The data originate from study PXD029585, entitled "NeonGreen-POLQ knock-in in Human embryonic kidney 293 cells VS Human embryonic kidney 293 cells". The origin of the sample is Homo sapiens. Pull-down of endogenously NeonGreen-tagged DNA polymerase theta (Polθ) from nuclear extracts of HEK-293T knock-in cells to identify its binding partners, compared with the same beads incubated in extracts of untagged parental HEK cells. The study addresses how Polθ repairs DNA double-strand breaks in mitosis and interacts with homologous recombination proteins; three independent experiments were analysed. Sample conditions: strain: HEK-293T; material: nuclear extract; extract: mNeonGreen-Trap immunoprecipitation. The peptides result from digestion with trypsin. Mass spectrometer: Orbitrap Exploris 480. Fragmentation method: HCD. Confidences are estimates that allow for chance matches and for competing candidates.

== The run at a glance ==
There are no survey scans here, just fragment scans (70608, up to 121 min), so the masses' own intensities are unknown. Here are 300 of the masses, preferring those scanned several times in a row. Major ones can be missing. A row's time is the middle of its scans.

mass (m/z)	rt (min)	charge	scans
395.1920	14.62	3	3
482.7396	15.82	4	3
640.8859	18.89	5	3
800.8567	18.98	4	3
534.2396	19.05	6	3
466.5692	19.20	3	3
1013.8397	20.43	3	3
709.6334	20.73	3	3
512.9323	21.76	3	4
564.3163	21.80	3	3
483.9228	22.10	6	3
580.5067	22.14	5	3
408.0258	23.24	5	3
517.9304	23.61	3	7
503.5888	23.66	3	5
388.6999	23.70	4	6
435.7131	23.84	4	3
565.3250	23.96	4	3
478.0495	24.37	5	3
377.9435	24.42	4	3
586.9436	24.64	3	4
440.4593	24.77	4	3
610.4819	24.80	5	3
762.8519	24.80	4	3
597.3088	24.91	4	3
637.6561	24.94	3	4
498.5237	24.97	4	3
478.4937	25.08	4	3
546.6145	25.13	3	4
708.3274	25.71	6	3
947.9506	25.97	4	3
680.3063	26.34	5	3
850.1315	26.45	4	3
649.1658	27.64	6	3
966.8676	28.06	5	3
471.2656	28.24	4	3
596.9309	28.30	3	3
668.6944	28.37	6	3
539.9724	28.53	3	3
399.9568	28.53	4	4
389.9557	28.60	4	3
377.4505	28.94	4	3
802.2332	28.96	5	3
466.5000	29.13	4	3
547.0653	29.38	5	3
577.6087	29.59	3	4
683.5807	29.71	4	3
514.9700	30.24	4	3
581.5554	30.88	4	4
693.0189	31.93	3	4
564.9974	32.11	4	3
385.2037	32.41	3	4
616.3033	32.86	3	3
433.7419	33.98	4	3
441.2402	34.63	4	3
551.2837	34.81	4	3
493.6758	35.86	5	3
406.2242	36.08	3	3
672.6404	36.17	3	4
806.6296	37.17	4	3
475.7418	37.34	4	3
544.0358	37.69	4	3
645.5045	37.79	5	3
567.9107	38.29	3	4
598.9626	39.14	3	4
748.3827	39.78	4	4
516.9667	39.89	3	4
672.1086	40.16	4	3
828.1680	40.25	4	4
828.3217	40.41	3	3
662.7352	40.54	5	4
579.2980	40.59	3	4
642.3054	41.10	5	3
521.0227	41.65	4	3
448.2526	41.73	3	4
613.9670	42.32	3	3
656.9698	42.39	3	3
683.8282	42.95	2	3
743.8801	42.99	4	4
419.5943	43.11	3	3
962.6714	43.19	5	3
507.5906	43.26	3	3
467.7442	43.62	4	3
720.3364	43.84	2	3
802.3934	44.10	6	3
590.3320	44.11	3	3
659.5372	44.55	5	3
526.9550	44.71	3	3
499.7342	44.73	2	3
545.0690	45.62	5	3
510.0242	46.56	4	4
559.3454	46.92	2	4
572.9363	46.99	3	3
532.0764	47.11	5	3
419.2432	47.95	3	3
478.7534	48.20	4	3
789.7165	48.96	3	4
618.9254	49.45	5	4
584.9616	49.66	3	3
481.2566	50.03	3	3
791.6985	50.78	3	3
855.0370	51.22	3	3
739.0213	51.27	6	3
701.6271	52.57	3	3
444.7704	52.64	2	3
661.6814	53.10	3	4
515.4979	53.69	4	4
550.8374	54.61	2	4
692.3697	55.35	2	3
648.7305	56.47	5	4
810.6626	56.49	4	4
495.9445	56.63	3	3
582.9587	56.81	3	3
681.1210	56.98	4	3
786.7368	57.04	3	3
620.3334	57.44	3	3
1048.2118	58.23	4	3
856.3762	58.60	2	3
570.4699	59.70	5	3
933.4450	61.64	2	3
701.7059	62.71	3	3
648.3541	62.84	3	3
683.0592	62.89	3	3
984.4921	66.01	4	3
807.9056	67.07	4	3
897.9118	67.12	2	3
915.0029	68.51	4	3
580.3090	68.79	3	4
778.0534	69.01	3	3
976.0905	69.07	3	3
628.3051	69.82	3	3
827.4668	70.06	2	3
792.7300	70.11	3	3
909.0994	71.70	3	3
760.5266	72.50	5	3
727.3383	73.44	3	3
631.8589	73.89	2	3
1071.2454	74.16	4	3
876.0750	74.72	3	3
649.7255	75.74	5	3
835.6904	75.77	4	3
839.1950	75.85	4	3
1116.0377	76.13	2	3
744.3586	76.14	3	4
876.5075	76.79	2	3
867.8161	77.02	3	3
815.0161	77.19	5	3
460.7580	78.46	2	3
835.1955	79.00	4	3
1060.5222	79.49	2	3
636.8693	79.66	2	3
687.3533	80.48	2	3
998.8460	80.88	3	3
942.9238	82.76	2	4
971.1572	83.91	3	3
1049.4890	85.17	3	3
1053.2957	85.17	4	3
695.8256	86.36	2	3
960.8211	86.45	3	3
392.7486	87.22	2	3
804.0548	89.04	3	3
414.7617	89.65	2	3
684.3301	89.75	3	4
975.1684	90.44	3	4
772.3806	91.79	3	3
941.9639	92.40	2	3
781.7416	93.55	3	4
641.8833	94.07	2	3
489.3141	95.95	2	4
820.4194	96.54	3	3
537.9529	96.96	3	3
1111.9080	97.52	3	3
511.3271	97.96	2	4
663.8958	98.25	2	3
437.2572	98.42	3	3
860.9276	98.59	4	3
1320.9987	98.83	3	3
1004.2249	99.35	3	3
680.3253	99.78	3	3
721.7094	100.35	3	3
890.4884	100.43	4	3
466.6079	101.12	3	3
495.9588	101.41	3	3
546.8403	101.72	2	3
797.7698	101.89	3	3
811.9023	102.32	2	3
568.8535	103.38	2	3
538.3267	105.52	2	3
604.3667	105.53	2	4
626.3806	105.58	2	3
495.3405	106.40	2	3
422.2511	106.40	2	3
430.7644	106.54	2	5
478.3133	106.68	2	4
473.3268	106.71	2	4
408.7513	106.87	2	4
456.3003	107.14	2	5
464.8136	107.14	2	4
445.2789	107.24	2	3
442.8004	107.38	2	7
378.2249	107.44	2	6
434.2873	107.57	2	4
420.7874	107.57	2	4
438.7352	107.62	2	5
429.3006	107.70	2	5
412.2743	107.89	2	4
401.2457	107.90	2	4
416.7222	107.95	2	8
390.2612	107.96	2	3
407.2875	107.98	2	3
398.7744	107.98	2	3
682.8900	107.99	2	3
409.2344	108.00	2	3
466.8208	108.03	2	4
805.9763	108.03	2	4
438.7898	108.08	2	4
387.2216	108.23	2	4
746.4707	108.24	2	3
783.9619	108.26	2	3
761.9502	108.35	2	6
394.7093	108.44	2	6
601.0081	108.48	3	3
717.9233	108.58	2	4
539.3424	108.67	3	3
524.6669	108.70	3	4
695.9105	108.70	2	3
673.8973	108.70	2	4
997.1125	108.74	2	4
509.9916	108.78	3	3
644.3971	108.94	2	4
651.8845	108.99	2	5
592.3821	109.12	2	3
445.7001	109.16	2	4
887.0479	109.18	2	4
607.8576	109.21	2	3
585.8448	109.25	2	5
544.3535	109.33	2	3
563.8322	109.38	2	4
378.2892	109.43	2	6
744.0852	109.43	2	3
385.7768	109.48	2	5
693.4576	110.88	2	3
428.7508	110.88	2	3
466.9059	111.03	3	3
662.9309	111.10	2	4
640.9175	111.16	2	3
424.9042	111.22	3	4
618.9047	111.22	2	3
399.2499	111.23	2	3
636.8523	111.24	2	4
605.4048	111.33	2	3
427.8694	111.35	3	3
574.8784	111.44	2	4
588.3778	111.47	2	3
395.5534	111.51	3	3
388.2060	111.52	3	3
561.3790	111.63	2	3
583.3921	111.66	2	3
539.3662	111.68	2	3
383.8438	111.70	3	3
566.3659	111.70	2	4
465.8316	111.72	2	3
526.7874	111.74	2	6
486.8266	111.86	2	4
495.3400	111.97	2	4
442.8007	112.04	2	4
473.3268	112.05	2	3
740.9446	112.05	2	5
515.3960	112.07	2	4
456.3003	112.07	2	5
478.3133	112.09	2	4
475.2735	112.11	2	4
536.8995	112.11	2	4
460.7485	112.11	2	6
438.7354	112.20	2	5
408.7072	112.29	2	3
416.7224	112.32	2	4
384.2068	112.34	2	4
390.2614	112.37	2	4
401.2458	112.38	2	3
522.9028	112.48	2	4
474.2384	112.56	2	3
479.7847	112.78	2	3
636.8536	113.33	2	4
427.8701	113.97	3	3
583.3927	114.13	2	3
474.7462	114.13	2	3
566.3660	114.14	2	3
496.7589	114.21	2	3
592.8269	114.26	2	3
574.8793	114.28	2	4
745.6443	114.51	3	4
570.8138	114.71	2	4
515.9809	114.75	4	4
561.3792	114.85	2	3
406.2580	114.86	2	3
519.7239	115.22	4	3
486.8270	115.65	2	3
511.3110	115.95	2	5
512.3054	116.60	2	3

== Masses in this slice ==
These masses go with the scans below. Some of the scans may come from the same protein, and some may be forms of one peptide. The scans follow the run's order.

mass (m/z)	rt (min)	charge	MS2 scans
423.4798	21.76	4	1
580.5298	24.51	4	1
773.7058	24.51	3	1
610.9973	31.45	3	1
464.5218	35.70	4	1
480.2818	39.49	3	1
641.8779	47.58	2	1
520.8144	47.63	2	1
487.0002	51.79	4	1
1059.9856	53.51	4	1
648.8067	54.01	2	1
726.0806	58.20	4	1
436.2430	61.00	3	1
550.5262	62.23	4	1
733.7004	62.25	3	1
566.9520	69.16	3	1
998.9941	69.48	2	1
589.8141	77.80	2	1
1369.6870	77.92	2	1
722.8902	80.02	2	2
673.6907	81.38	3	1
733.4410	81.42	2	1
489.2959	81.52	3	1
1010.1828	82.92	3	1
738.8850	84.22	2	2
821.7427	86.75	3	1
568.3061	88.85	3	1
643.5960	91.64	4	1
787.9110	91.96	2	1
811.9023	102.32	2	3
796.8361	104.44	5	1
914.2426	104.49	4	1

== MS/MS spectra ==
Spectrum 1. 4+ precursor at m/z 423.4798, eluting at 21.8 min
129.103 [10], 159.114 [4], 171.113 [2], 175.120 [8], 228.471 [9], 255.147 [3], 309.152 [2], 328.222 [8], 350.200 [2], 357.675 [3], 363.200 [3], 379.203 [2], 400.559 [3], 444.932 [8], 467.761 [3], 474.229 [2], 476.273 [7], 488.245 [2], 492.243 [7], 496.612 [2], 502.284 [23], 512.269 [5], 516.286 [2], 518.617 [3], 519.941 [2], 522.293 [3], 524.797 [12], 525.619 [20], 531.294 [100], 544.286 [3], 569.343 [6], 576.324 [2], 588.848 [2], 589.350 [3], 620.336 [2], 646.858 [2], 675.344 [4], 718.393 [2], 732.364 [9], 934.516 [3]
Top hit: HGDIIRLEHKETSR - strong, 90%
Labelled peaks:
- 175.120: y1
- 363.200: y3
- 492.243: y4
- 620.336: y5
- 379.203: y6^2
- 518.617: y13^3
- 934.516: b8
- 467.761: b8^2
- 400.559: b10^3
- 474.229: y4-18

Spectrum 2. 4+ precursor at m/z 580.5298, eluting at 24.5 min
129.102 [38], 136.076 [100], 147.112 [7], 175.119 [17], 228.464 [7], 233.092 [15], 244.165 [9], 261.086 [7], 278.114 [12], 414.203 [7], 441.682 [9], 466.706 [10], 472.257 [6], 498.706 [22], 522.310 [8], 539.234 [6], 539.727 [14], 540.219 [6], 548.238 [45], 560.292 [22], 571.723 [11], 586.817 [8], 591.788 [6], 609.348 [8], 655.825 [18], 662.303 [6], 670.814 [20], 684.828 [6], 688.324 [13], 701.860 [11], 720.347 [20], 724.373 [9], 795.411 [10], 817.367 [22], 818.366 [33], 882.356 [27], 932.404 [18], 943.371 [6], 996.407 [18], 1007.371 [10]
Top hit: GGPESRKDPSGASNPSADSPLHR - strong, 90%
Labelled peaks:
- 175.119: y1
- 522.310: y4
- 609.348: y5
- 724.373: y6
- 795.411: y7
- 414.203: b8^2
- 670.814: b14^2
- 662.303: b14-17^2

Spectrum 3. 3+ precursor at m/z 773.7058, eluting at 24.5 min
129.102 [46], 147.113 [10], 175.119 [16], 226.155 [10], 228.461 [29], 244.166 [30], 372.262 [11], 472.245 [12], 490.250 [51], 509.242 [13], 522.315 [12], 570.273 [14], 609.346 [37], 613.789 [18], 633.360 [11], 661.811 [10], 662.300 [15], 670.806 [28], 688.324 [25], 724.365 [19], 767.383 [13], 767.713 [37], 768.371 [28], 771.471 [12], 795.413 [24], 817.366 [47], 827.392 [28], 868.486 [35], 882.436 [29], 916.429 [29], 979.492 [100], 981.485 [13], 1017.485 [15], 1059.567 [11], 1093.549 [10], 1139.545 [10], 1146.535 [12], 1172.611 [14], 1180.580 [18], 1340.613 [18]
Same neutral mass as scan 2, at another charge and at about the same time. Recurring here: that scan's b14^2, y1, y4, y5, y6 and y7.
Top hit: GGPESRKDPSGASNPSADSPLHR - strong, 90%
Labelled peaks:
- 175.119: y1
- 522.315: y4
- 609.346: y5
- 724.365: y6
- 795.413: y7
- 882.436: y8
- 979.492: y9
- 490.250: y9^2
- 1093.549: y10
- 1180.580: y11
- 827.392: b8
- 1139.545: b12
- 570.273: b12^2
- 613.789: b13^2
- 1340.613: b14
- 670.806: b14^2
- 981.485: y19-17^2
- 661.811: b14-18^2
- 662.300: b14-17^2
- 767.713: precursor-18^3

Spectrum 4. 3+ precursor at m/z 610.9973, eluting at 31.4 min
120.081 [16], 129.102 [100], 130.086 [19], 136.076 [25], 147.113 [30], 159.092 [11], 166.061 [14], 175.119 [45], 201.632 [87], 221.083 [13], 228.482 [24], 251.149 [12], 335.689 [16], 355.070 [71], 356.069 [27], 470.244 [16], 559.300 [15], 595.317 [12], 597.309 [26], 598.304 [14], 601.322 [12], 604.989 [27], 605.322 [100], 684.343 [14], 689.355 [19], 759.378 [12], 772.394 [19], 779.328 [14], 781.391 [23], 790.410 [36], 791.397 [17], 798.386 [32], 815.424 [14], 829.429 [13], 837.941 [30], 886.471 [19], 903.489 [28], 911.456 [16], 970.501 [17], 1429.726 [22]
Top hit: RLSSSSATLLNSPDRAR - very strong, 99%
Labelled peaks:
- 175.119: y1
- 201.632: y3^2
- 781.391: y15^2
- 837.941: y16^2
- 689.355: b7
- 790.410: b8
- 903.489: b9
- 1429.726: b14
- 597.309: y5-17
- 684.343: y6-17
- 798.386: y7-17
- 829.429: y16-17^2
- 772.394: b8-18
- 886.471: b9-17
- 604.989: precursor-18^3
- 605.322: precursor-17^3

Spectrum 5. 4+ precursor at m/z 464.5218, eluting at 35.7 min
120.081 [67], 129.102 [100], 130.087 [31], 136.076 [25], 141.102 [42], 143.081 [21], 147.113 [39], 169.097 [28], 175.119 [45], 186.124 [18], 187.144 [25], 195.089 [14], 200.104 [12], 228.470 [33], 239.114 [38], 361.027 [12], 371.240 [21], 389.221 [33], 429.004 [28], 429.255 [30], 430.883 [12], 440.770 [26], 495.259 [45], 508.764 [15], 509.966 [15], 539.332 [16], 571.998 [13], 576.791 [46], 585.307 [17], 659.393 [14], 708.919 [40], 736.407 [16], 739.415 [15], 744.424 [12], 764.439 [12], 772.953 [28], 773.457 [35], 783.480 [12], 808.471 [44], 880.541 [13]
Top hit: AAPAQVRPPSPGNIRPVK - strong, 90%
Labelled peaks:
- 147.113: y1
- 783.480: y7
- 880.541: y8
- 440.770: y8^2
- 659.393: y12^2
- 708.919: y13^2
- 772.953: y14^2
- 808.471: y15^2
- 429.004: y16^4
- 143.081: b2
- 129.102: y1-18
- 130.087: y1-17
- 764.439: y14-17^2
- 429.255: y16^4+i
- 773.457: y14^2+i

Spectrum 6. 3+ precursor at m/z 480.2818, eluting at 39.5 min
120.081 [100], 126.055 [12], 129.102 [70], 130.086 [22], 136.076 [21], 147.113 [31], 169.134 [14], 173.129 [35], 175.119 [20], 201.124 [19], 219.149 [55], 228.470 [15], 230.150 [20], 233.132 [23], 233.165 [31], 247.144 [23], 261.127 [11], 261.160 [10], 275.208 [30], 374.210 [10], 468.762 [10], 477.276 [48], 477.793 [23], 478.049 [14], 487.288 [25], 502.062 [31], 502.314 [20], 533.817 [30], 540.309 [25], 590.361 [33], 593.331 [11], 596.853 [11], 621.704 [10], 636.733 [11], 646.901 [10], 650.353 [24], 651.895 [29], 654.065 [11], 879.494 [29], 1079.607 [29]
Top hit: VFISITKYPDKK - very strong, 99%
Labelled peaks:
- 147.113: y1
- 275.208: y2
- 487.288: y4
- 650.353: y5
- 879.494: y7
- 1079.607: y9
- 540.309: y9^2
- 596.853: y10^2
- 247.144: b2
- 129.102: y1-18
- 130.086: y1-17
- 219.149: a2
- 173.129: IS-28 internal
- 201.124: IS internal
- 230.150: TK internal
- 233.165: FI-28 internal
- 261.160: FI internal
- 120.081: immonium F
- 136.076: immonium Y

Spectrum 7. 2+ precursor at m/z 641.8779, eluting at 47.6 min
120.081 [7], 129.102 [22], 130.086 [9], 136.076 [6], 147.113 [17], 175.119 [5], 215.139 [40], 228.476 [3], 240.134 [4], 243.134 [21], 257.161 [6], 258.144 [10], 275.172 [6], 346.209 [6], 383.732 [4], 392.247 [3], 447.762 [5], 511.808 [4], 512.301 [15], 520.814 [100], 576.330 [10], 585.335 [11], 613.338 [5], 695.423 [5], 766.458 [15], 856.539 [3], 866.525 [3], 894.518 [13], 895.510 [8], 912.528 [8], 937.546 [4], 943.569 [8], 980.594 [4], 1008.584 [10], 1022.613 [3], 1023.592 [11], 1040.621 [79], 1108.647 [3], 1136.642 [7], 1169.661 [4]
Top hit: IEPSLRQLAQK - very strong, 99%
Labelled peaks:
- 147.113: y1
- 275.172: y2
- 346.209: y3
- 856.539: y7
- 943.569: y8
- 1040.621: y9
- 520.814: y9^2
- 1169.661: y10
- 585.335: y10^2
- 243.134: b2
- 937.546: b8
- 1008.584: b9
- 1136.642: b10
- 129.102: y1-18
- 130.086: y1-17
- 257.161: y2-18
- 258.144: y2-17
- 1022.613: y9-18
- 1023.592: y9-17
- 511.808: y9-18^2
- 512.301: y9-17^2
- 576.330: y10-18^2
- 215.139: a2
- 980.594: a9
- 1108.647: a10
- 695.423: PSLRQL internal

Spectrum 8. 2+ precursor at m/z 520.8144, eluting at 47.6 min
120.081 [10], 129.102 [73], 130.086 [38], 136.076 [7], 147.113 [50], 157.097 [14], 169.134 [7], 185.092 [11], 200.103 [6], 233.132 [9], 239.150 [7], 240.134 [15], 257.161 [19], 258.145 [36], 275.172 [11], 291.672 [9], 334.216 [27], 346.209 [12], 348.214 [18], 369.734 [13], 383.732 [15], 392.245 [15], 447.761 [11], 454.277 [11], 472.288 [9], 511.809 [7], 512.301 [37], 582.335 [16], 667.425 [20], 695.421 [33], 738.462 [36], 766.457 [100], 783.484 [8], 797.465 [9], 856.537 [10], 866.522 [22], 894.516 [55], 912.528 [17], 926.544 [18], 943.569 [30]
Against scan 7, this peptide measures about 242.13 Da lighter. Recurring here: that scan's y1, y2, y3, y7 and y8. Moved by the same mass: that scan's b8 to 695.421 (b6 here), b9 to 766.457 (b7 here), b10 to 894.516 (b8 here).
Top hit: PSLRQLAQK - very strong, 99%
Labelled peaks:
- 147.113: y1
- 275.172: y2
- 346.209: y3
- 856.537: y7
- 943.569: y8
- 472.288: y8^2
- 185.092: b2
- 454.277: b4
- 582.335: b5
- 291.672: b5^2
- 695.421: b6
- 348.214: b6^2
- 766.457: b7
- 383.732: b7^2
- 894.516: b8
- 447.761: b8^2
- 129.102: y1-18
- 130.086: y1-17
- 257.161: y2-18
- 258.145: y2-17
- 926.544: y8-17
- 157.097: a2
- 667.425: a6
- 738.462: a7
- 866.522: a8
- 511.809: precursor-18^2
- 512.301: precursor-17^2
- 200.103: AQ internal

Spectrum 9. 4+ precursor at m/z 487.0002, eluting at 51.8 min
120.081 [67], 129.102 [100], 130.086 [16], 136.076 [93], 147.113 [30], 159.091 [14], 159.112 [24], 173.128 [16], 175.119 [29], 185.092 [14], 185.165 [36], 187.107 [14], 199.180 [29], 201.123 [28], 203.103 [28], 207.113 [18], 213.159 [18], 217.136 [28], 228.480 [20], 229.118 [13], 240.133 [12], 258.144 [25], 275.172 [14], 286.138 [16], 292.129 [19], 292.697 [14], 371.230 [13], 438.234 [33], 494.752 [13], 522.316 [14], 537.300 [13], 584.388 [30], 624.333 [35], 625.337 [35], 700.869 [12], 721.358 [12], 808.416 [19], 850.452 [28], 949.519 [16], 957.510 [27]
Top hit: TEVSQWEKPKEWLER - strong, 90%
Labelled peaks:
- 175.119: y1
- 957.510: y7
- 700.869: y10^2
- 808.416: y12^2
- 203.103: a2
- 159.091: immonium W

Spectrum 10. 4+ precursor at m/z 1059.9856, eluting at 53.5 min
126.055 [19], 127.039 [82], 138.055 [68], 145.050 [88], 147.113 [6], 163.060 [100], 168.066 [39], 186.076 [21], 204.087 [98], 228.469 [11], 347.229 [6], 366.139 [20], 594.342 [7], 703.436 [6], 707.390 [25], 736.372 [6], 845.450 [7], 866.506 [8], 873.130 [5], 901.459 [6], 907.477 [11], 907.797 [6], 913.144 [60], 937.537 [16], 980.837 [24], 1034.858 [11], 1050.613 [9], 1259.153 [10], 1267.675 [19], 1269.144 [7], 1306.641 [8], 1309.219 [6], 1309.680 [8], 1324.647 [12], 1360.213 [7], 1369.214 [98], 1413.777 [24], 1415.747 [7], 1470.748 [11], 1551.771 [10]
Top hit: LSGNNLHN[Glycan:HexNAc2Hex8]ASIPEHLAYGSVITVK - strong, 90%
Labelled peaks:
- 147.113: y1
- 347.229: y3
- 703.436: y7
- 866.506: y8
- 937.537: y9
- 1050.613: y10
- 594.342: y11^2
- 1413.777: y13
- 707.390: y13^2
- 736.372: b7
- 138.055: oxonium HexNAc fragment
- 168.066: oxonium HexNAc-2H2O
- 186.076: oxonium HexNAc-H2O
- 204.087: oxonium HexNAc
- 366.139: oxonium HexHexNAc
- 845.450: Y0^3
- 913.144: Y1^3
- 980.837: Y2^3
- 1034.858: Y3^3
- 1267.675: Y0^2
- 1369.214: Y1^2
- 1470.748: Y2^2
- 1551.771: Y3^2

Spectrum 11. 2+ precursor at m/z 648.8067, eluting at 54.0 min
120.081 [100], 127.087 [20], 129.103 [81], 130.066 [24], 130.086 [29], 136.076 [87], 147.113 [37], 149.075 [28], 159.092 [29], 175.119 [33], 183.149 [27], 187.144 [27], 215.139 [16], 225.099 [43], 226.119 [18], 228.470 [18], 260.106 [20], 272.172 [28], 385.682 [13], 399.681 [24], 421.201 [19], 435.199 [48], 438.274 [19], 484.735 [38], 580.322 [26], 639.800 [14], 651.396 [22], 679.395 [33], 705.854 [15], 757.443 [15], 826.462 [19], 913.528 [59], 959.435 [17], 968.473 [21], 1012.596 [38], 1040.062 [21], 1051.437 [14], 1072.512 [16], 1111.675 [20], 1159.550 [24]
Top hit: HSLSFNDCFVK - very strong, 99%
Labelled peaks:
- 147.113: y1
- 959.435: y8
- 1072.512: y9
- 1159.550: y10
- 225.099: b2
- 1051.437: b9
- 129.103: y1-18
- 130.086: y1-17
- 639.800: precursor-18^2
- 120.081: immonium F

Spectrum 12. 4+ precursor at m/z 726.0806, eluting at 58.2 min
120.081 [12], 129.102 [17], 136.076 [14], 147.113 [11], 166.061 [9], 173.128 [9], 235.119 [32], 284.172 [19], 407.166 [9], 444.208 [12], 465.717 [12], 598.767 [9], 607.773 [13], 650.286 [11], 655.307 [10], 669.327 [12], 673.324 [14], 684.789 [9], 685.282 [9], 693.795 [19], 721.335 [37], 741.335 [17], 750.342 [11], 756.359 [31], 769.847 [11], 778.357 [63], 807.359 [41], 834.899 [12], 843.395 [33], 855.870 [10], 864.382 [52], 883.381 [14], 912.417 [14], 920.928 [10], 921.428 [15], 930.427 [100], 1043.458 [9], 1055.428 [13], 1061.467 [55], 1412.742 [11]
Top hit: GDPHYSFNHPFSINNLMSSSEQQHK - very strong, 99%
Labelled peaks:
- 147.113: y1
- 284.172: y2
- 669.327: y5
- 756.359: y6
- 843.395: y7
- 930.427: y8
- 465.717: y8^2
- 1061.467: y9
- 407.166: b4
- 1055.428: b9
- 650.286: b11^2
- 693.795: b12^2
- 750.342: b13^2
- 807.359: b14^2
- 864.382: b15^2
- 920.928: b16^2
- 129.102: y1-18
- 912.417: y8-18
- 1043.458: y9-18
- 684.789: b12-18^2
- 685.282: b12-17^2
- 741.335: b13-18^2
- 855.870: b15-17^2
- 235.119: PH internal
- 120.081: immonium F
- 136.076: immonium Y
- 921.428: b16^2+i

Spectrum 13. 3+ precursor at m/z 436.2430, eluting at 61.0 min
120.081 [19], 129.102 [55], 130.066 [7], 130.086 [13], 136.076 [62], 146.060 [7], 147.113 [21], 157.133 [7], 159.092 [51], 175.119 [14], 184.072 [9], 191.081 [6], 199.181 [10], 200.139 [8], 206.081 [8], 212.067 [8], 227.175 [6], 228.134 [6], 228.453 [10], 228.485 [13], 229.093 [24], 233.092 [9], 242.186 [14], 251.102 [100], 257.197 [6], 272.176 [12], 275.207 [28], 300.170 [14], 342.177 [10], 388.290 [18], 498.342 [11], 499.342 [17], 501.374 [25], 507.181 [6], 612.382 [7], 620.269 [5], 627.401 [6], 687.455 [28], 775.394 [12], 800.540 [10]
Top hit: DYNNLWIIKK - very strong, 99%
Labelled peaks:
- 147.113: y1
- 275.207: y2
- 388.290: y3
- 501.374: y4
- 687.455: y5
- 800.540: y6
- 507.181: b4
- 620.269: b5
- 129.102: y1-18
- 130.086: y1-17
- 257.197: y2-18
- 251.102: a2
- 199.181: II-28 internal
- 200.139: NL-28 internal
- 227.175: II internal
- 228.134: NL internal
- 229.093: NN internal
- 242.186: IK internal
- 272.176: LW-28 internal
- 300.170: LW internal
- 342.177: NNL internal
- 136.076: immonium Y
- 159.092: immonium W

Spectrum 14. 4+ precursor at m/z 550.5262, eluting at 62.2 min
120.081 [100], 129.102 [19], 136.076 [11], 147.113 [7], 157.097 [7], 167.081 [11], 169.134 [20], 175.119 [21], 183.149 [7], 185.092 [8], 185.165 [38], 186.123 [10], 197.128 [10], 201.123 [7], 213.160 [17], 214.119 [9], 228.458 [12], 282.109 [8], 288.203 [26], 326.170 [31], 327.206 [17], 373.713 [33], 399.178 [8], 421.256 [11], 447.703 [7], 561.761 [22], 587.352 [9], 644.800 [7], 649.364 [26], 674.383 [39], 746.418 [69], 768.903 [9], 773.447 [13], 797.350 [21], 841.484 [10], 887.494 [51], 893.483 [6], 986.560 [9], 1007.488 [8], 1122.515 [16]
Top hit: KHNTNSDPLDPSFPVEFVR - very strong, 99%
Labelled peaks:
- 175.119: y1
- 421.256: y3
- 649.364: y5
- 746.418: y6
- 373.713: y6^2
- 893.483: y7
- 797.350: b7
- 399.178: b7^2
- 447.703: b8^2
- 1007.488: b9
- 1122.515: b10
- 561.761: b10^2
- 644.800: b12-18^2
- 157.097: PS-28 internal
- 167.081: PS-18 internal
- 169.134: PV-28 internal
- 185.092: PS internal
- 197.128: PV internal
- 326.170: DPL internal
- 120.081: immonium F
Probably mixed in: IVNVSLADLR, 2+, precursor 550.33. Ions: b2 213.160, y2 288.203, y5 587.352, y6 674.383, y7 773.447, y8 887.494, y9 986.560

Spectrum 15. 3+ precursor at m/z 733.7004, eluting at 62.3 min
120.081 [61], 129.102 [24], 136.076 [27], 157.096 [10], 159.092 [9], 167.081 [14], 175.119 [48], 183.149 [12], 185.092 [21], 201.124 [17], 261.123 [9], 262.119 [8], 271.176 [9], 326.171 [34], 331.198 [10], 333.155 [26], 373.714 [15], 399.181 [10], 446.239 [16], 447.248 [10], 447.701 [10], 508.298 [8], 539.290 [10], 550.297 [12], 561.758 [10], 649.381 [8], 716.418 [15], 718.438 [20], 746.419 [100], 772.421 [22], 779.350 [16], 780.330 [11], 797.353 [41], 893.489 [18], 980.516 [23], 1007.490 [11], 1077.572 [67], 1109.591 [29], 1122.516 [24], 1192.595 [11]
Same neutral mass as scan 14, at another charge and at about the same time. Shared peaks include that scan's b7^2, b9, b10, b10^2, y1, y6, y6^2 and y7.
Top hit: KHNTNSDPLDPSFPVEFVR - very strong, 99%
Labelled peaks:
- 175.119: y1
- 550.297: y4
- 746.419: y6
- 373.714: y6^2
- 893.489: y7
- 447.248: y7^2
- 980.516: y8
- 1077.572: y9
- 539.290: y9^2
- 1192.595: y10
- 797.353: b7
- 399.181: b7^2
- 1007.490: b9
- 1122.516: b10
- 561.758: b10^2
- 333.155: b6-17^2
- 779.350: b7-18
- 780.330: b7-17
- 157.096: PS-28 internal
- 167.081: PS-18 internal
- 185.092: PS internal
- 326.171: DPL internal
- 120.081: immonium F

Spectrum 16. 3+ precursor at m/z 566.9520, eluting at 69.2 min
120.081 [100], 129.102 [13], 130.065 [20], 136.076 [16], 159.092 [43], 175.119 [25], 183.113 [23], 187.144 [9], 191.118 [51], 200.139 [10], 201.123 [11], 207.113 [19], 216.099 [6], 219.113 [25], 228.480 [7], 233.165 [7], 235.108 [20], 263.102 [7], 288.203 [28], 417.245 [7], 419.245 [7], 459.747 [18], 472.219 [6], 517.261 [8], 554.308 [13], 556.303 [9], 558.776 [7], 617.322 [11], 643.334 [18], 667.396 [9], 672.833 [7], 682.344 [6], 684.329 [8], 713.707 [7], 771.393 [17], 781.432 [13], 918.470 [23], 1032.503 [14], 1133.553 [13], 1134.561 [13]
Top hit: AFISFTNFQSHMIR - very strong, 99%
Labelled peaks:
- 175.119: y1
- 288.203: y2
- 419.245: y3
- 556.303: y4
- 643.334: y5
- 771.393: y6
- 918.470: y7
- 1032.503: y8
- 1133.553: y9
- 684.329: y11^2
- 219.113: b2
- 191.118: a2
- 183.113: IS-18 internal
- 201.123: IS internal
- 207.113: SF-28 internal
- 216.099: TN internal
- 235.108: SF internal
- 120.081: immonium F
- 1134.561: y9+i

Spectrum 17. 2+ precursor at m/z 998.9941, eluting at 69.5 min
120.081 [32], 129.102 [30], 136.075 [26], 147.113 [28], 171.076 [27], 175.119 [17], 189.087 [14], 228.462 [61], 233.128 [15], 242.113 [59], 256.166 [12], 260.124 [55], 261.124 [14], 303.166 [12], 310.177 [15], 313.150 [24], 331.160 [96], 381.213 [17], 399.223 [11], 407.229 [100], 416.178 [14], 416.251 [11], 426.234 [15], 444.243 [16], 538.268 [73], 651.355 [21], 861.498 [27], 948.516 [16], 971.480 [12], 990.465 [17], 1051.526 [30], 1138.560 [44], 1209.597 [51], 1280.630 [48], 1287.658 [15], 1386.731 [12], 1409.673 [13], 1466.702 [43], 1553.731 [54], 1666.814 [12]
Top hit: STAALSGEAASCSPIIMPYK - very strong, 99%
Labelled peaks:
- 147.113: y1
- 310.177: y2
- 407.229: y3
- 538.268: y4
- 651.355: y5
- 861.498: y7
- 948.516: y8
- 1051.526: y9
- 1138.560: y10
- 1209.597: y11
- 1280.630: y12
- 1409.673: y13
- 1466.702: y14
- 1553.731: y15
- 1666.814: y16
- 189.087: b2
- 260.124: b3
- 331.160: b4
- 444.243: b5
- 129.102: y1-18
- 171.076: b2-18
- 242.113: b3-18
- 313.150: b4-18
- 426.234: b5-18
- 303.166: a4
- 416.251: a5
- 990.465: precursor-17^2
- 233.128: PY-28 internal
- 256.166: AAL internal
- 261.124: PY internal
- 136.075: immonium Y

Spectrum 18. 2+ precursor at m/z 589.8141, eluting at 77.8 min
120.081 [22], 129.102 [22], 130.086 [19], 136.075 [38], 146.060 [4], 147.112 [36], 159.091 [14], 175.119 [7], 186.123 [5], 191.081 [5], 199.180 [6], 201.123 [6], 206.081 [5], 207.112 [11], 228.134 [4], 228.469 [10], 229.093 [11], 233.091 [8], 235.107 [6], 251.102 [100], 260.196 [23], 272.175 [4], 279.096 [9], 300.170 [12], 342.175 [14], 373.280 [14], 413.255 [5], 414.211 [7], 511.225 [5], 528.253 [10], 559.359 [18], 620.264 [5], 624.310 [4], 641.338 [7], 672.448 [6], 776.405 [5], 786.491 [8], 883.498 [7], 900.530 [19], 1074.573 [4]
Against scan 13, this peptide measures about 128.09 Da lighter. The peaks in common include scan 13's b5 and y1. Moved by the same mass: that scan's y3 to 260.196 (y2 here), y4 to 373.280 (y3 here), y5 to 559.359 (y4 here), y6 to 672.448 (y5 here).
Top hit: DYNNLWIIK - very strong, 99%
Labelled peaks:
- 147.112: y1
- 260.196: y2
- 373.280: y3
- 559.359: y4
- 672.448: y5
- 786.491: y6
- 900.530: y7
- 279.096: b2
- 620.264: b5
- 129.102: y1-18
- 130.086: y1-17
- 883.498: y7-17
- 251.102: a2
- 228.134: NL internal
- 229.093: NN internal
- 272.175: LW-28 internal
- 300.170: LW internal
- 342.175: NNL internal
- 413.255: LWI internal
- 414.211: NLW internal
- 528.253: NNLW internal
- 136.075: immonium Y
- 159.091: immonium W

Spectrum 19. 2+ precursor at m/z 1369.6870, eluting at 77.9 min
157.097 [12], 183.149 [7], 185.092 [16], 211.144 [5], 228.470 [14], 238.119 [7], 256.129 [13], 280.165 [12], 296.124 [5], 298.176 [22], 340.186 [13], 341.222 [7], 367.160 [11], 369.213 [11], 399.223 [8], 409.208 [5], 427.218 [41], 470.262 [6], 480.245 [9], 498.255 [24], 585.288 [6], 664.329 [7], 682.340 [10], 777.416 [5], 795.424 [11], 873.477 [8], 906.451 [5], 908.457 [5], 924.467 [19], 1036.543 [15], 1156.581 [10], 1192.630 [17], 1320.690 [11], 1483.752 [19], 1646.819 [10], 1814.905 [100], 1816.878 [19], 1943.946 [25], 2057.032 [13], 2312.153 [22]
Top hit: SPIEPSALEPAYYQGVYSRPVLNTS - very strong, 99%
Labelled peaks:
- 873.477: y8
- 1036.543: y9
- 1192.630: y11
- 1320.690: y12
- 1483.752: y13
- 1646.819: y14
- 1814.905: y16
- 1943.946: y17
- 2057.032: y18
- 2312.153: y21
- 1156.581: y21^2
- 185.092: b2
- 298.176: b3
- 427.218: b4
- 682.340: b7
- 795.424: b8
- 924.467: b9
- 280.165: b3-18
- 409.208: b4-18
- 664.329: b7-18
- 777.416: b8-18
- 906.451: b9-18
- 157.097: a2
- 399.223: a4
- 183.149: PI-28 internal
- 211.144: PI internal
- 238.119: PSA-18 internal
- 256.129: PSA internal
- 340.186: PIE internal
- 369.213: PSAL internal
- 498.255: PSALE internal

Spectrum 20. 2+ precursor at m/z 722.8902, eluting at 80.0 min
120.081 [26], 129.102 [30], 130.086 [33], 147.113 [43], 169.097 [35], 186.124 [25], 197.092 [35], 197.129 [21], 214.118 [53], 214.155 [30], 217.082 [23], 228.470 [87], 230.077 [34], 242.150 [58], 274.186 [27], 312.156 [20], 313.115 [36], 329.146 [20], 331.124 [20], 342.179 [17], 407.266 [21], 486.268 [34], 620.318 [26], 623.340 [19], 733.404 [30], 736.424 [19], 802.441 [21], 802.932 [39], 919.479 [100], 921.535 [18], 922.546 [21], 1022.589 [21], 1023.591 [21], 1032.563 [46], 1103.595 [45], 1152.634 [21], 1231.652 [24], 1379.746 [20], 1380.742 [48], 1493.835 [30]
Top hit: VNQAIWLLCTGAR - very strong, 99%
Labelled peaks:
- 620.318: y6
- 733.404: y7
- 919.479: y8
- 1032.563: y9
- 1103.595: y10
- 1231.652: y11
- 214.118: b2
- 342.179: b3
- 197.092: b2-17
- 921.535: b8-17
- 186.124: a2
Probably mixed in: VNDTIQIDLETGKITDFIK, 3+, precursor 721.72. Ions: y1 147.113, b3 329.146, y3 407.266, y5 623.340, y6 736.424, y9 1022.589, y12 1379.746

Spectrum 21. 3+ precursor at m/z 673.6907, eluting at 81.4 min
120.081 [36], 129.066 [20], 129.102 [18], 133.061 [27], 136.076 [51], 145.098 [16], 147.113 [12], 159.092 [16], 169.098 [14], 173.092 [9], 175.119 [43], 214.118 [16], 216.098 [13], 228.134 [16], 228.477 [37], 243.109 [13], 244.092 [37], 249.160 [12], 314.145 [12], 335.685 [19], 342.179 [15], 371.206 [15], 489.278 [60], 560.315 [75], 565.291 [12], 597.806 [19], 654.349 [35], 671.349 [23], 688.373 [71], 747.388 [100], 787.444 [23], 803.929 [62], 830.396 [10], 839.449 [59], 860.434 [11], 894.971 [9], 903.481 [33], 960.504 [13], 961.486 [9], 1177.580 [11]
Top hit: VNQAIWLLCTGAREAAFR - strong, 90%
Labelled peaks:
- 175.119: y1
- 597.806: y11^2
- 654.349: y12^2
- 747.388: y13^2
- 803.929: y14^2
- 839.449: y15^2
- 903.481: y16^2
- 960.504: y17^2
- 214.118: b2
- 342.179: b3
- 860.434: y8-17
- 961.486: y9-17
- 1177.580: y11-17
- 894.971: y16-17^2
- 129.066: GA internal
- 243.109: NQ internal
- 314.145: NQA internal
- 371.206: AIW internal
- 120.081: immonium F
- 159.092: immonium W

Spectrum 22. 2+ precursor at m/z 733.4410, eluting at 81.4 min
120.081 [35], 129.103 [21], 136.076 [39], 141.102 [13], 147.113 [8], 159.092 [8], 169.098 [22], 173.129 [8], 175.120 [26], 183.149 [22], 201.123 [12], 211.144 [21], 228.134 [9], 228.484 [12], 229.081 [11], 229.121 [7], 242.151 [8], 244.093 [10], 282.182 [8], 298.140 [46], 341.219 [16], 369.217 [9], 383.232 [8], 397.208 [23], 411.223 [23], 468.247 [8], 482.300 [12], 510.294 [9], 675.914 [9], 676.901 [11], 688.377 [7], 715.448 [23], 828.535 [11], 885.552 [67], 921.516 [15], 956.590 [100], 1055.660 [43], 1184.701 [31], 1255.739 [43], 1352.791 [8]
Top hit: LPAEVAGLSQVLLR - very strong, 99%
Labelled peaks:
- 175.120: y1
- 715.448: y6
- 828.535: y7
- 885.552: y8
- 956.590: y9
- 1055.660: y10
- 1184.701: y11
- 1255.739: y12
- 1352.791: y13
- 676.901: y13^2
- 211.144: b2
- 282.182: b3
- 411.223: b4
- 510.294: b5
- 183.149: a2
- 383.232: a4
- 482.300: a5
- 141.102: PA-28 internal
- 169.098: PA internal
- 173.129: LS-28 internal
- 201.123: LS internal
- 228.134: QV internal
- 229.121: EV internal
- 242.151: AGL internal
- 298.140: PAE internal
- 341.219: QVL internal
- 397.208: PAEV internal
- 468.247: PAEVA internal

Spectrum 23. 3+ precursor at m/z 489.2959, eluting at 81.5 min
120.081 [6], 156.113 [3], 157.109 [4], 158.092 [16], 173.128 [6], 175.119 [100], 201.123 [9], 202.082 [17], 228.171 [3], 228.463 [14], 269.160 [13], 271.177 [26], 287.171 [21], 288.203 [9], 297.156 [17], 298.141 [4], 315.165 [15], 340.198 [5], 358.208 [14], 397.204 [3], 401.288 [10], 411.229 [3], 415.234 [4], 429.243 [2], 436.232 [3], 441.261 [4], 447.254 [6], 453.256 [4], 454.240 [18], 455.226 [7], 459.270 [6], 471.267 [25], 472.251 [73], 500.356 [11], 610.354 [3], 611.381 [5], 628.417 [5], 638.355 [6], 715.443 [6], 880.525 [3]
The same neutral mass as scan 22, at another charge and at about the same time. Shared peaks include scan 22's b4, y1 and y6.
Top hit: LPAEVAGLSQVLLR - very strong, 99%
Labelled peaks:
- 175.119: y1
- 288.203: y2
- 401.288: y3
- 500.356: y4
- 628.417: y5
- 715.443: y6
- 411.229: b4
- 638.355: b7
- 157.109: y1-18
- 158.092: y1-17
- 271.177: y2-17
- 611.381: y5-17
- 610.354: a7
- 297.156: SQV-18 internal
- 298.141: PAE internal
- 315.165: SQV internal

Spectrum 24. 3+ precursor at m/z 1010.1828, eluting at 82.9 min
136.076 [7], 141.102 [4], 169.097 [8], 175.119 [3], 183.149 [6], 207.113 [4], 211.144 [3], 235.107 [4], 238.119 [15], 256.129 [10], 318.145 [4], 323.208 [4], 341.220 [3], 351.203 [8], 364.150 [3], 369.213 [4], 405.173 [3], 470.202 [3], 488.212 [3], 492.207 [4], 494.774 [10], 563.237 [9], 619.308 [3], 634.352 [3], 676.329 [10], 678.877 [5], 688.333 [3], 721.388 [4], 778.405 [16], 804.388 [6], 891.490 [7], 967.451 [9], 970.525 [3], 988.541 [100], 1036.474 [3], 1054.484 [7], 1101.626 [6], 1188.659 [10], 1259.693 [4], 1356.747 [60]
Top hit: AYEQALQYSPYGSTLPASLPLGSASVTTR - very strong, 99%
Labelled peaks:
- 175.119: y1
- 634.352: y6
- 721.388: y7
- 778.405: y8
- 891.490: y9
- 988.541: y10
- 494.774: y10^2
- 1101.626: y11
- 1188.659: y12
- 1259.693: y13
- 1356.747: y14
- 678.877: y14^2
- 235.107: b2
- 364.150: b3
- 492.207: b4
- 676.329: b6
- 804.388: b7
- 967.451: b8
- 1054.484: b9
- 970.525: y10-18
- 1036.474: b9-18
- 207.113: a2
- 141.102: PA-28 internal
- 169.097: PA internal
- 183.149: LP-28 internal
- 211.144: LP internal
- 238.119: PAS-18 internal
- 256.129: PAS internal
- 318.145: PYG internal
- 369.213: LPAS internal
- 619.308: PYGSTL internal
- 136.076: immonium Y

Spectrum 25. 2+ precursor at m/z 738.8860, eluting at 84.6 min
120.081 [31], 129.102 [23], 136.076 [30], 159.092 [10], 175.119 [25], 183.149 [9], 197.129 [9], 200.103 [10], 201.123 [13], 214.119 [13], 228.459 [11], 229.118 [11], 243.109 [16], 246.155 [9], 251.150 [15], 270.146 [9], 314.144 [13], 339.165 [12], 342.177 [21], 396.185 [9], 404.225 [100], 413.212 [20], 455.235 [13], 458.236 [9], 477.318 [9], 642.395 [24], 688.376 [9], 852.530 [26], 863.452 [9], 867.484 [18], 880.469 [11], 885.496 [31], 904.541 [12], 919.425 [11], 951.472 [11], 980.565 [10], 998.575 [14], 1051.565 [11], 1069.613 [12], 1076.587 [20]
Top hit: VNQAIWLLC[Dioxidation]TGAR - weak, 45% / VNQAIW[Dioxidation]LLCTGAR - weak, 40%
The peaks do not settle the modification site.
Labelled peaks (top candidate):
- 175.119: y1
- 246.155: y2
- 404.225: y4
- 951.472: y8
- 214.119: b2
- 342.177: b3
- 413.212: b4
- 396.185: b4-17
- 314.144: NQA internal
- 159.092: immonium W

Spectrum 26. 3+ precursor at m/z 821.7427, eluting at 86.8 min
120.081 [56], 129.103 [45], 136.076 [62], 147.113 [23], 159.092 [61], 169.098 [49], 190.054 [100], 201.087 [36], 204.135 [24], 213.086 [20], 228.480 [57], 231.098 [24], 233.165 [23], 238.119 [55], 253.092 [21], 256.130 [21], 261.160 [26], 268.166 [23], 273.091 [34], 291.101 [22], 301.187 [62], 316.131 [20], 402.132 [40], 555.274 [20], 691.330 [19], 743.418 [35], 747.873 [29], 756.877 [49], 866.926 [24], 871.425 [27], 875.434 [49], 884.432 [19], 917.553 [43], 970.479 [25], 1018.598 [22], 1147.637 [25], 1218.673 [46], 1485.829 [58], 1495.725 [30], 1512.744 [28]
Top hit: [Acetyl]-M[Oxidation]TEWETAAPAVAETPDIKLFGK - strong, 90%
Labelled peaks:
- 147.113: y1
- 204.135: y2
- 917.553: y8
- 1018.598: y9
- 1147.637: y10
- 1218.673: y11
- 1485.829: y14
- 743.418: y14^2
- 190.054: b1
- 291.101: b2
- 129.103: y1-18
- 273.091: b2-18
- 402.132: b3-18
- 169.098: AP internal
- 201.087: AE internal
- 213.086: PD internal
- 231.098: TE internal
- 233.165: LF-28 internal
- 261.160: LF internal
- 268.166: PAV internal
- 316.131: EW internal
- 120.081: immonium F
- 159.092: immonium W

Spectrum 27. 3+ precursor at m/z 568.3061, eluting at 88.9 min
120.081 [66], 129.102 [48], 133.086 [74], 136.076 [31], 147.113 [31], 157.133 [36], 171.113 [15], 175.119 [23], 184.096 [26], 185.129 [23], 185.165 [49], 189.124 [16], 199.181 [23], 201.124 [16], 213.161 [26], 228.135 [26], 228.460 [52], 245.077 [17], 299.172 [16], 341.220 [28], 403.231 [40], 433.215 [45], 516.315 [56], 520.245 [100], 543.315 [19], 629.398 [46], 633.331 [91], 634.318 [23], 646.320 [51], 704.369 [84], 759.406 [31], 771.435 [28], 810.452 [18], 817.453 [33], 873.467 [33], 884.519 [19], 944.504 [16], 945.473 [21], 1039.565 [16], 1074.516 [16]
Top hit: KTIAECLADELINAAK - very strong, 99%
Labelled peaks:
- 147.113: y1
- 403.231: y4
- 516.315: y5
- 629.398: y6
- 873.467: y8
- 944.504: y9
- 543.315: b5
- 646.320: b6
- 759.406: b7
- 945.473: b9
- 1074.516: b10
- 129.102: y1-18
- 201.124: y2-17
- 299.172: INA internal
- 341.220: LIN internal

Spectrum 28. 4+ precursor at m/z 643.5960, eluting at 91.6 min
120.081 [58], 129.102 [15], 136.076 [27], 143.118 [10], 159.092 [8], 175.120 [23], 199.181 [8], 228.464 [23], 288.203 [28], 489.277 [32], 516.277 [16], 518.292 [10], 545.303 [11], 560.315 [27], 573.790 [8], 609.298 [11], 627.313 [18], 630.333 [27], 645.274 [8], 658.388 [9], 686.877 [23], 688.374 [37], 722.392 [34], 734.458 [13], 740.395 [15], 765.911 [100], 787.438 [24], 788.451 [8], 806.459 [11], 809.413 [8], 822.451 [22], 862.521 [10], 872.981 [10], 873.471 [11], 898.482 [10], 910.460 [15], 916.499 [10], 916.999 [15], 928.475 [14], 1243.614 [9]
Top hit: KENGPTLSTISALLDELRDTELR - very strong, 99%
Labelled peaks:
- 175.120: y1
- 288.203: y2
- 518.292: y4
- 516.277: y8^2
- 573.790: y9^2
- 630.333: y10^2
- 686.877: y11^2
- 722.392: y12^2
- 765.911: y13^2
- 822.451: y14^2
- 872.981: y15^2
- 916.499: y16^2
- 627.313: b6
- 740.395: b7
- 928.475: b9
- 609.298: b6-18
- 809.413: b8-18
- 910.460: b9-18
- 916.999: y16^2+i

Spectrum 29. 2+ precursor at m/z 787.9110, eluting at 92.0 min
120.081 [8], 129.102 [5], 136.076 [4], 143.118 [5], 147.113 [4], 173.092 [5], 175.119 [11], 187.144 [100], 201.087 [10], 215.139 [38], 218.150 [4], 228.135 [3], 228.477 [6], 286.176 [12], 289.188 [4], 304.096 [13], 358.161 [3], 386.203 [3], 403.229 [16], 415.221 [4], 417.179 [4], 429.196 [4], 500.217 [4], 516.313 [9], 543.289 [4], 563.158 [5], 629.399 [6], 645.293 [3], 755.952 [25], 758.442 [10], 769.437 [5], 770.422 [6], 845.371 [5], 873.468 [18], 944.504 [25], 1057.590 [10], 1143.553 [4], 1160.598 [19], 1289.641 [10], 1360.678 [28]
Against scan 27, this peptide measures about 128.09 Da lighter. The peaks in common include scan 27's y1, y4, y5, y6, y8 and y9. Moved by the same mass: scan 27's b5 to 415.221 (b4 here).
Top hit: TIAECLADELINAAK - very strong, 99%
Labelled peaks:
- 147.113: y1
- 218.150: y2
- 289.188: y3
- 403.229: y4
- 516.313: y5
- 629.399: y6
- 758.442: y7
- 873.468: y8
- 944.504: y9
- 1057.590: y10
- 1160.598: y11
- 1289.641: y12
- 1360.678: y13
- 215.139: b2
- 286.176: b3
- 415.221: b4
- 129.102: y1-18
- 386.203: y4-17
- 500.217: b5-18
- 187.144: a2
- 173.092: AE-28 internal
- 201.087: AE internal
- 228.135: IN internal
- 304.096: AEC internal
- 358.161: DEL internal
- 417.179: IAEC internal
- 429.196: LADE internal

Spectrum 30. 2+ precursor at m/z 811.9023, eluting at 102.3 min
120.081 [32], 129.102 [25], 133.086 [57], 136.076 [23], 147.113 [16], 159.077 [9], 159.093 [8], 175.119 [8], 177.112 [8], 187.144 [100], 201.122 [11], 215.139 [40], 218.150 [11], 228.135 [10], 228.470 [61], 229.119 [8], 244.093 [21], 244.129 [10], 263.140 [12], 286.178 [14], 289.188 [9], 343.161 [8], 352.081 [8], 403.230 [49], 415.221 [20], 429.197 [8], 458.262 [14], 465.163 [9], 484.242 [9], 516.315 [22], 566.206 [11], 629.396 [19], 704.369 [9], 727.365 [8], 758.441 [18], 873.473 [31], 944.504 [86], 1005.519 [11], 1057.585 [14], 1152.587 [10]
Compared with scan 29, the neutral mass is about 47.98 Da heavier. Shared peaks include that scan's y3, y4, y5, y6, y7, y8, y9 and y10.
Top hit: TIAEC[Trioxidation]LADELINAAK - strong, 90%
Labelled peaks:
- 147.113: y1
- 218.150: y2
- 289.188: y3
- 403.230: y4
- 516.315: y5
- 629.396: y6
- 758.441: y7
- 873.473: y8
- 944.504: y9
- 1057.585: y10
- 215.139: b2
- 286.178: b3
- 415.221: b4
- 129.102: y1-18
- 201.122: y2-17
- 187.144: a2
- 228.135: IN internal
- 352.081: AEC[Trioxidation] internal
- 429.197: LADE internal
- 465.163: IAEC[Trioxidation] internal

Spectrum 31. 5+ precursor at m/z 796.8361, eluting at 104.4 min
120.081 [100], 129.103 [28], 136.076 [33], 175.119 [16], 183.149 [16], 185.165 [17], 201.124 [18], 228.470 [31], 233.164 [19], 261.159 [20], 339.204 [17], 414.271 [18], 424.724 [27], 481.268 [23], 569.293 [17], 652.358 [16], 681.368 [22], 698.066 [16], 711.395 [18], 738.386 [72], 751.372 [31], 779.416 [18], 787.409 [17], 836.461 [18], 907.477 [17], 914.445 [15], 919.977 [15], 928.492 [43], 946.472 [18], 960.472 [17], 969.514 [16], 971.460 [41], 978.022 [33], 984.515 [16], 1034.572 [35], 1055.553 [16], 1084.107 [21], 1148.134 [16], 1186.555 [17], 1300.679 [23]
Top hit: HAFEIIHLLTGENPLQVLVNAIINSGPREDSTRIGR - strong, 90%
Labelled peaks:
- 175.119: y1
- 779.416: y14^2
- 928.492: y17^2
- 978.022: y18^2
- 652.358: y18^3
- 1034.572: y19^2
- 1084.107: y20^2
- 1148.134: y21^2
- 969.514: y27^3
- 711.395: b6
- 424.724: b7^2
- 481.268: b8^2
- 681.368: b12^2
- 738.386: b13^2
- 907.477: b16^2
- 787.409: y7-17
- 919.977: y17-17^2
- 339.204: PLQ internal
- 120.081: immonium F

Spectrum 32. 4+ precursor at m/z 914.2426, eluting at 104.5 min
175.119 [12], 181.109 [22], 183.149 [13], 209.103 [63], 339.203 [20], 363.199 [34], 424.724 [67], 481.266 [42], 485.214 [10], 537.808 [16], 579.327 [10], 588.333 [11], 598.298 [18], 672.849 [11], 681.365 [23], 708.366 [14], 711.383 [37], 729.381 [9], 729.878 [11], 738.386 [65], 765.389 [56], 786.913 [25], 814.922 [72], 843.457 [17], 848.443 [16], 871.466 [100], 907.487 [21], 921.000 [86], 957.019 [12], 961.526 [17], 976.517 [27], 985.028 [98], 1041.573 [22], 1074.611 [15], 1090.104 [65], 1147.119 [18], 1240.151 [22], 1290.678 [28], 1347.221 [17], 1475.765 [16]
Relative to scan 31, the neutral mass is about 326.20 Da lighter. Shared peaks include that scan's b6, b7^2, b8^2, b12^2, b13^2, b16^2 and y1. Moved by the same mass, divided by the ion's charge: scan 31's y17^2 to 765.389 (y14^2 here), y18^2 to 814.922 (y15^2 here), y19^2 to 871.466 (y16^2 here), y20^2 to 921.000 (y17^2 here), y21^2 to 985.028 (y18^2 here).
Top hit: HAFEIIHLLTGENPLQVLVNAIINSGPREDSTR - very strong, 99%
Labelled peaks:
- 175.119: y1
- 363.199: y3
- 672.849: y12^2
- 708.366: y13^2
- 765.389: y14^2
- 814.922: y15^2
- 871.466: y16^2
- 921.000: y17^2
- 985.028: y18^2
- 1041.573: y19^2
- 1090.104: y20^2
- 1147.119: y21^2
- 1240.151: y23^2
- 1290.678: y24^2
- 1347.221: y25^2
- 209.103: b2
- 485.214: b4
- 598.298: b5
- 711.383: b6
- 848.443: b7
- 424.724: b7^2
- 961.526: b8
- 481.266: b8^2
- 1074.611: b9
- 537.808: b9^2
- 588.333: b10^2
- 681.365: b12^2
- 1475.765: b13
- 738.386: b13^2
- 786.913: b14^2
- 843.457: b15^2
- 907.487: b16^2
- 957.019: b17^2
- 976.517: y18-17^2
- 579.327: b10-18^2
- 729.381: b13-18^2
- 729.878: b13-17^2
- 181.109: a2
- 339.203: PLQ internal

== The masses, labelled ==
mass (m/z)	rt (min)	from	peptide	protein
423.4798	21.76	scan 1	HGDIIRLEHKETSR	POMT2
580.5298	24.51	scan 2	GGPESRKDPSGASNPSADSPLHR	FOXA1
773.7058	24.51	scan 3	GGPESRKDPSGASNPSADSPLHR	FOXA1
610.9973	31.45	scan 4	RLSSSSATLLNSPDRAR	MAP7
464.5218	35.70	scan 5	AAPAQVRPPSPGNIRPVK	MAP7
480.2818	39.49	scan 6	VFISITKYPDKK	CERS5
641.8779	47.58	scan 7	IEPSLRQLAQK	UBA52
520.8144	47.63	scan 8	PSLRQLAQK	UBA52
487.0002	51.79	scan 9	TEVSQWEKPKEWLER	WAC
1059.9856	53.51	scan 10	LSGNNLHN[Glycan:HexNAc2Hex8]ASIPEHLAYGSVITVK	POMT2
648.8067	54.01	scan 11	HSLSFNDCFVK	FOXA1 (or a close relative)
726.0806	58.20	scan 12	GDPHYSFNHPFSINNLMSSSEQQHK	FOXA1
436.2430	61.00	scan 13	DYNNLWIIKK	POMT2
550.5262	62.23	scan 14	KHNTNSDPLDPSFPVEFVR	POMT2
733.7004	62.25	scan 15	KHNTNSDPLDPSFPVEFVR	POMT2
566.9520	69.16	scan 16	AFISFTNFQSHMIR	ZNF564
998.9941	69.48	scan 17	STAALSGEAASCSPIIMPYK	MAP7
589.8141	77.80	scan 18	DYNNLWIIK	POMT2
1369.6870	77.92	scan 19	SPIEPSALEPAYYQGVYSRPVLNTS	FOXA1
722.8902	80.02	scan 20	VNQAIWLLCTGAR	RPS5
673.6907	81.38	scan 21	VNQAIWLLCTGAREAAFR	RPS5
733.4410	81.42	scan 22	LPAEVAGLSQVLLR	POMT2
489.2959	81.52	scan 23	LPAEVAGLSQVLLR	POMT2
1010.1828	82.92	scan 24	AYEQALQYSPYGSTLPASLPLGSASVTTR	FOXA1
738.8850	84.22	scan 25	VNQAIWLLC[Dioxidation]TGAR (site uncertain)	RPS5
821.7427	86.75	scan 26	[Acetyl]-M[Oxidation]TEWETAAPAVAETPDIKLFGK	RPS5
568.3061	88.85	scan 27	KTIAECLADELINAAK	RPS5
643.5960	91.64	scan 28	KENGPTLSTISALLDELRDTELR	JARID2
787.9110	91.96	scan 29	TIAECLADELINAAK	RPS5
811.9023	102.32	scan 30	TIAEC[Trioxidation]LADELINAAK	RPS5
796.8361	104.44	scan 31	HAFEIIHLLTGENPLQVLVNAIINSGPREDSTRIGR	RPS5
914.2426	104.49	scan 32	HAFEIIHLLTGENPLQVLVNAIINSGPREDSTR	RPS5

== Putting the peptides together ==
- Scans 1, 10, 13, 14, 15, 18, 22 and 23: 6 peptides of Protein O-mannosyl-transferase 2 (POMT2, Q9UKY4). These scans cover residues 323-346, 380-421 and 625-638 of its 750 residues.
- Scans 2, 3, 11, 12, 19 and 24: 5 peptides of Hepatocyte nuclear factor 3-alpha (FOXA1, P55317). These scans cover residues 220-230, 289-311, 390-414 and 419-472 of its 472 residues. 1 of the peptides could also come from a close relative.
- Scans 4, 5 and 17: 3 peptides of Ensconsin (MAP7, Q14244). These scans cover residues 198-214, 242-261 and 356-373 of its 749 residues.
- Scans 7 and 8: 2 peptides of Ubiquitin-ribosomal protein eL40 fusion protein (UBA52, P62987). These scans cover residues 78-88 of its 128 residues.
- Scans 20, 21, 25, 26, 27, 29, 30, 31 and 32: 7 peptides of Small ribosomal subunit protein uS7 (RPS5, P46782). These scans cover residues 1-22, 95-130, 147-164 and 167-182 of its 204 residues.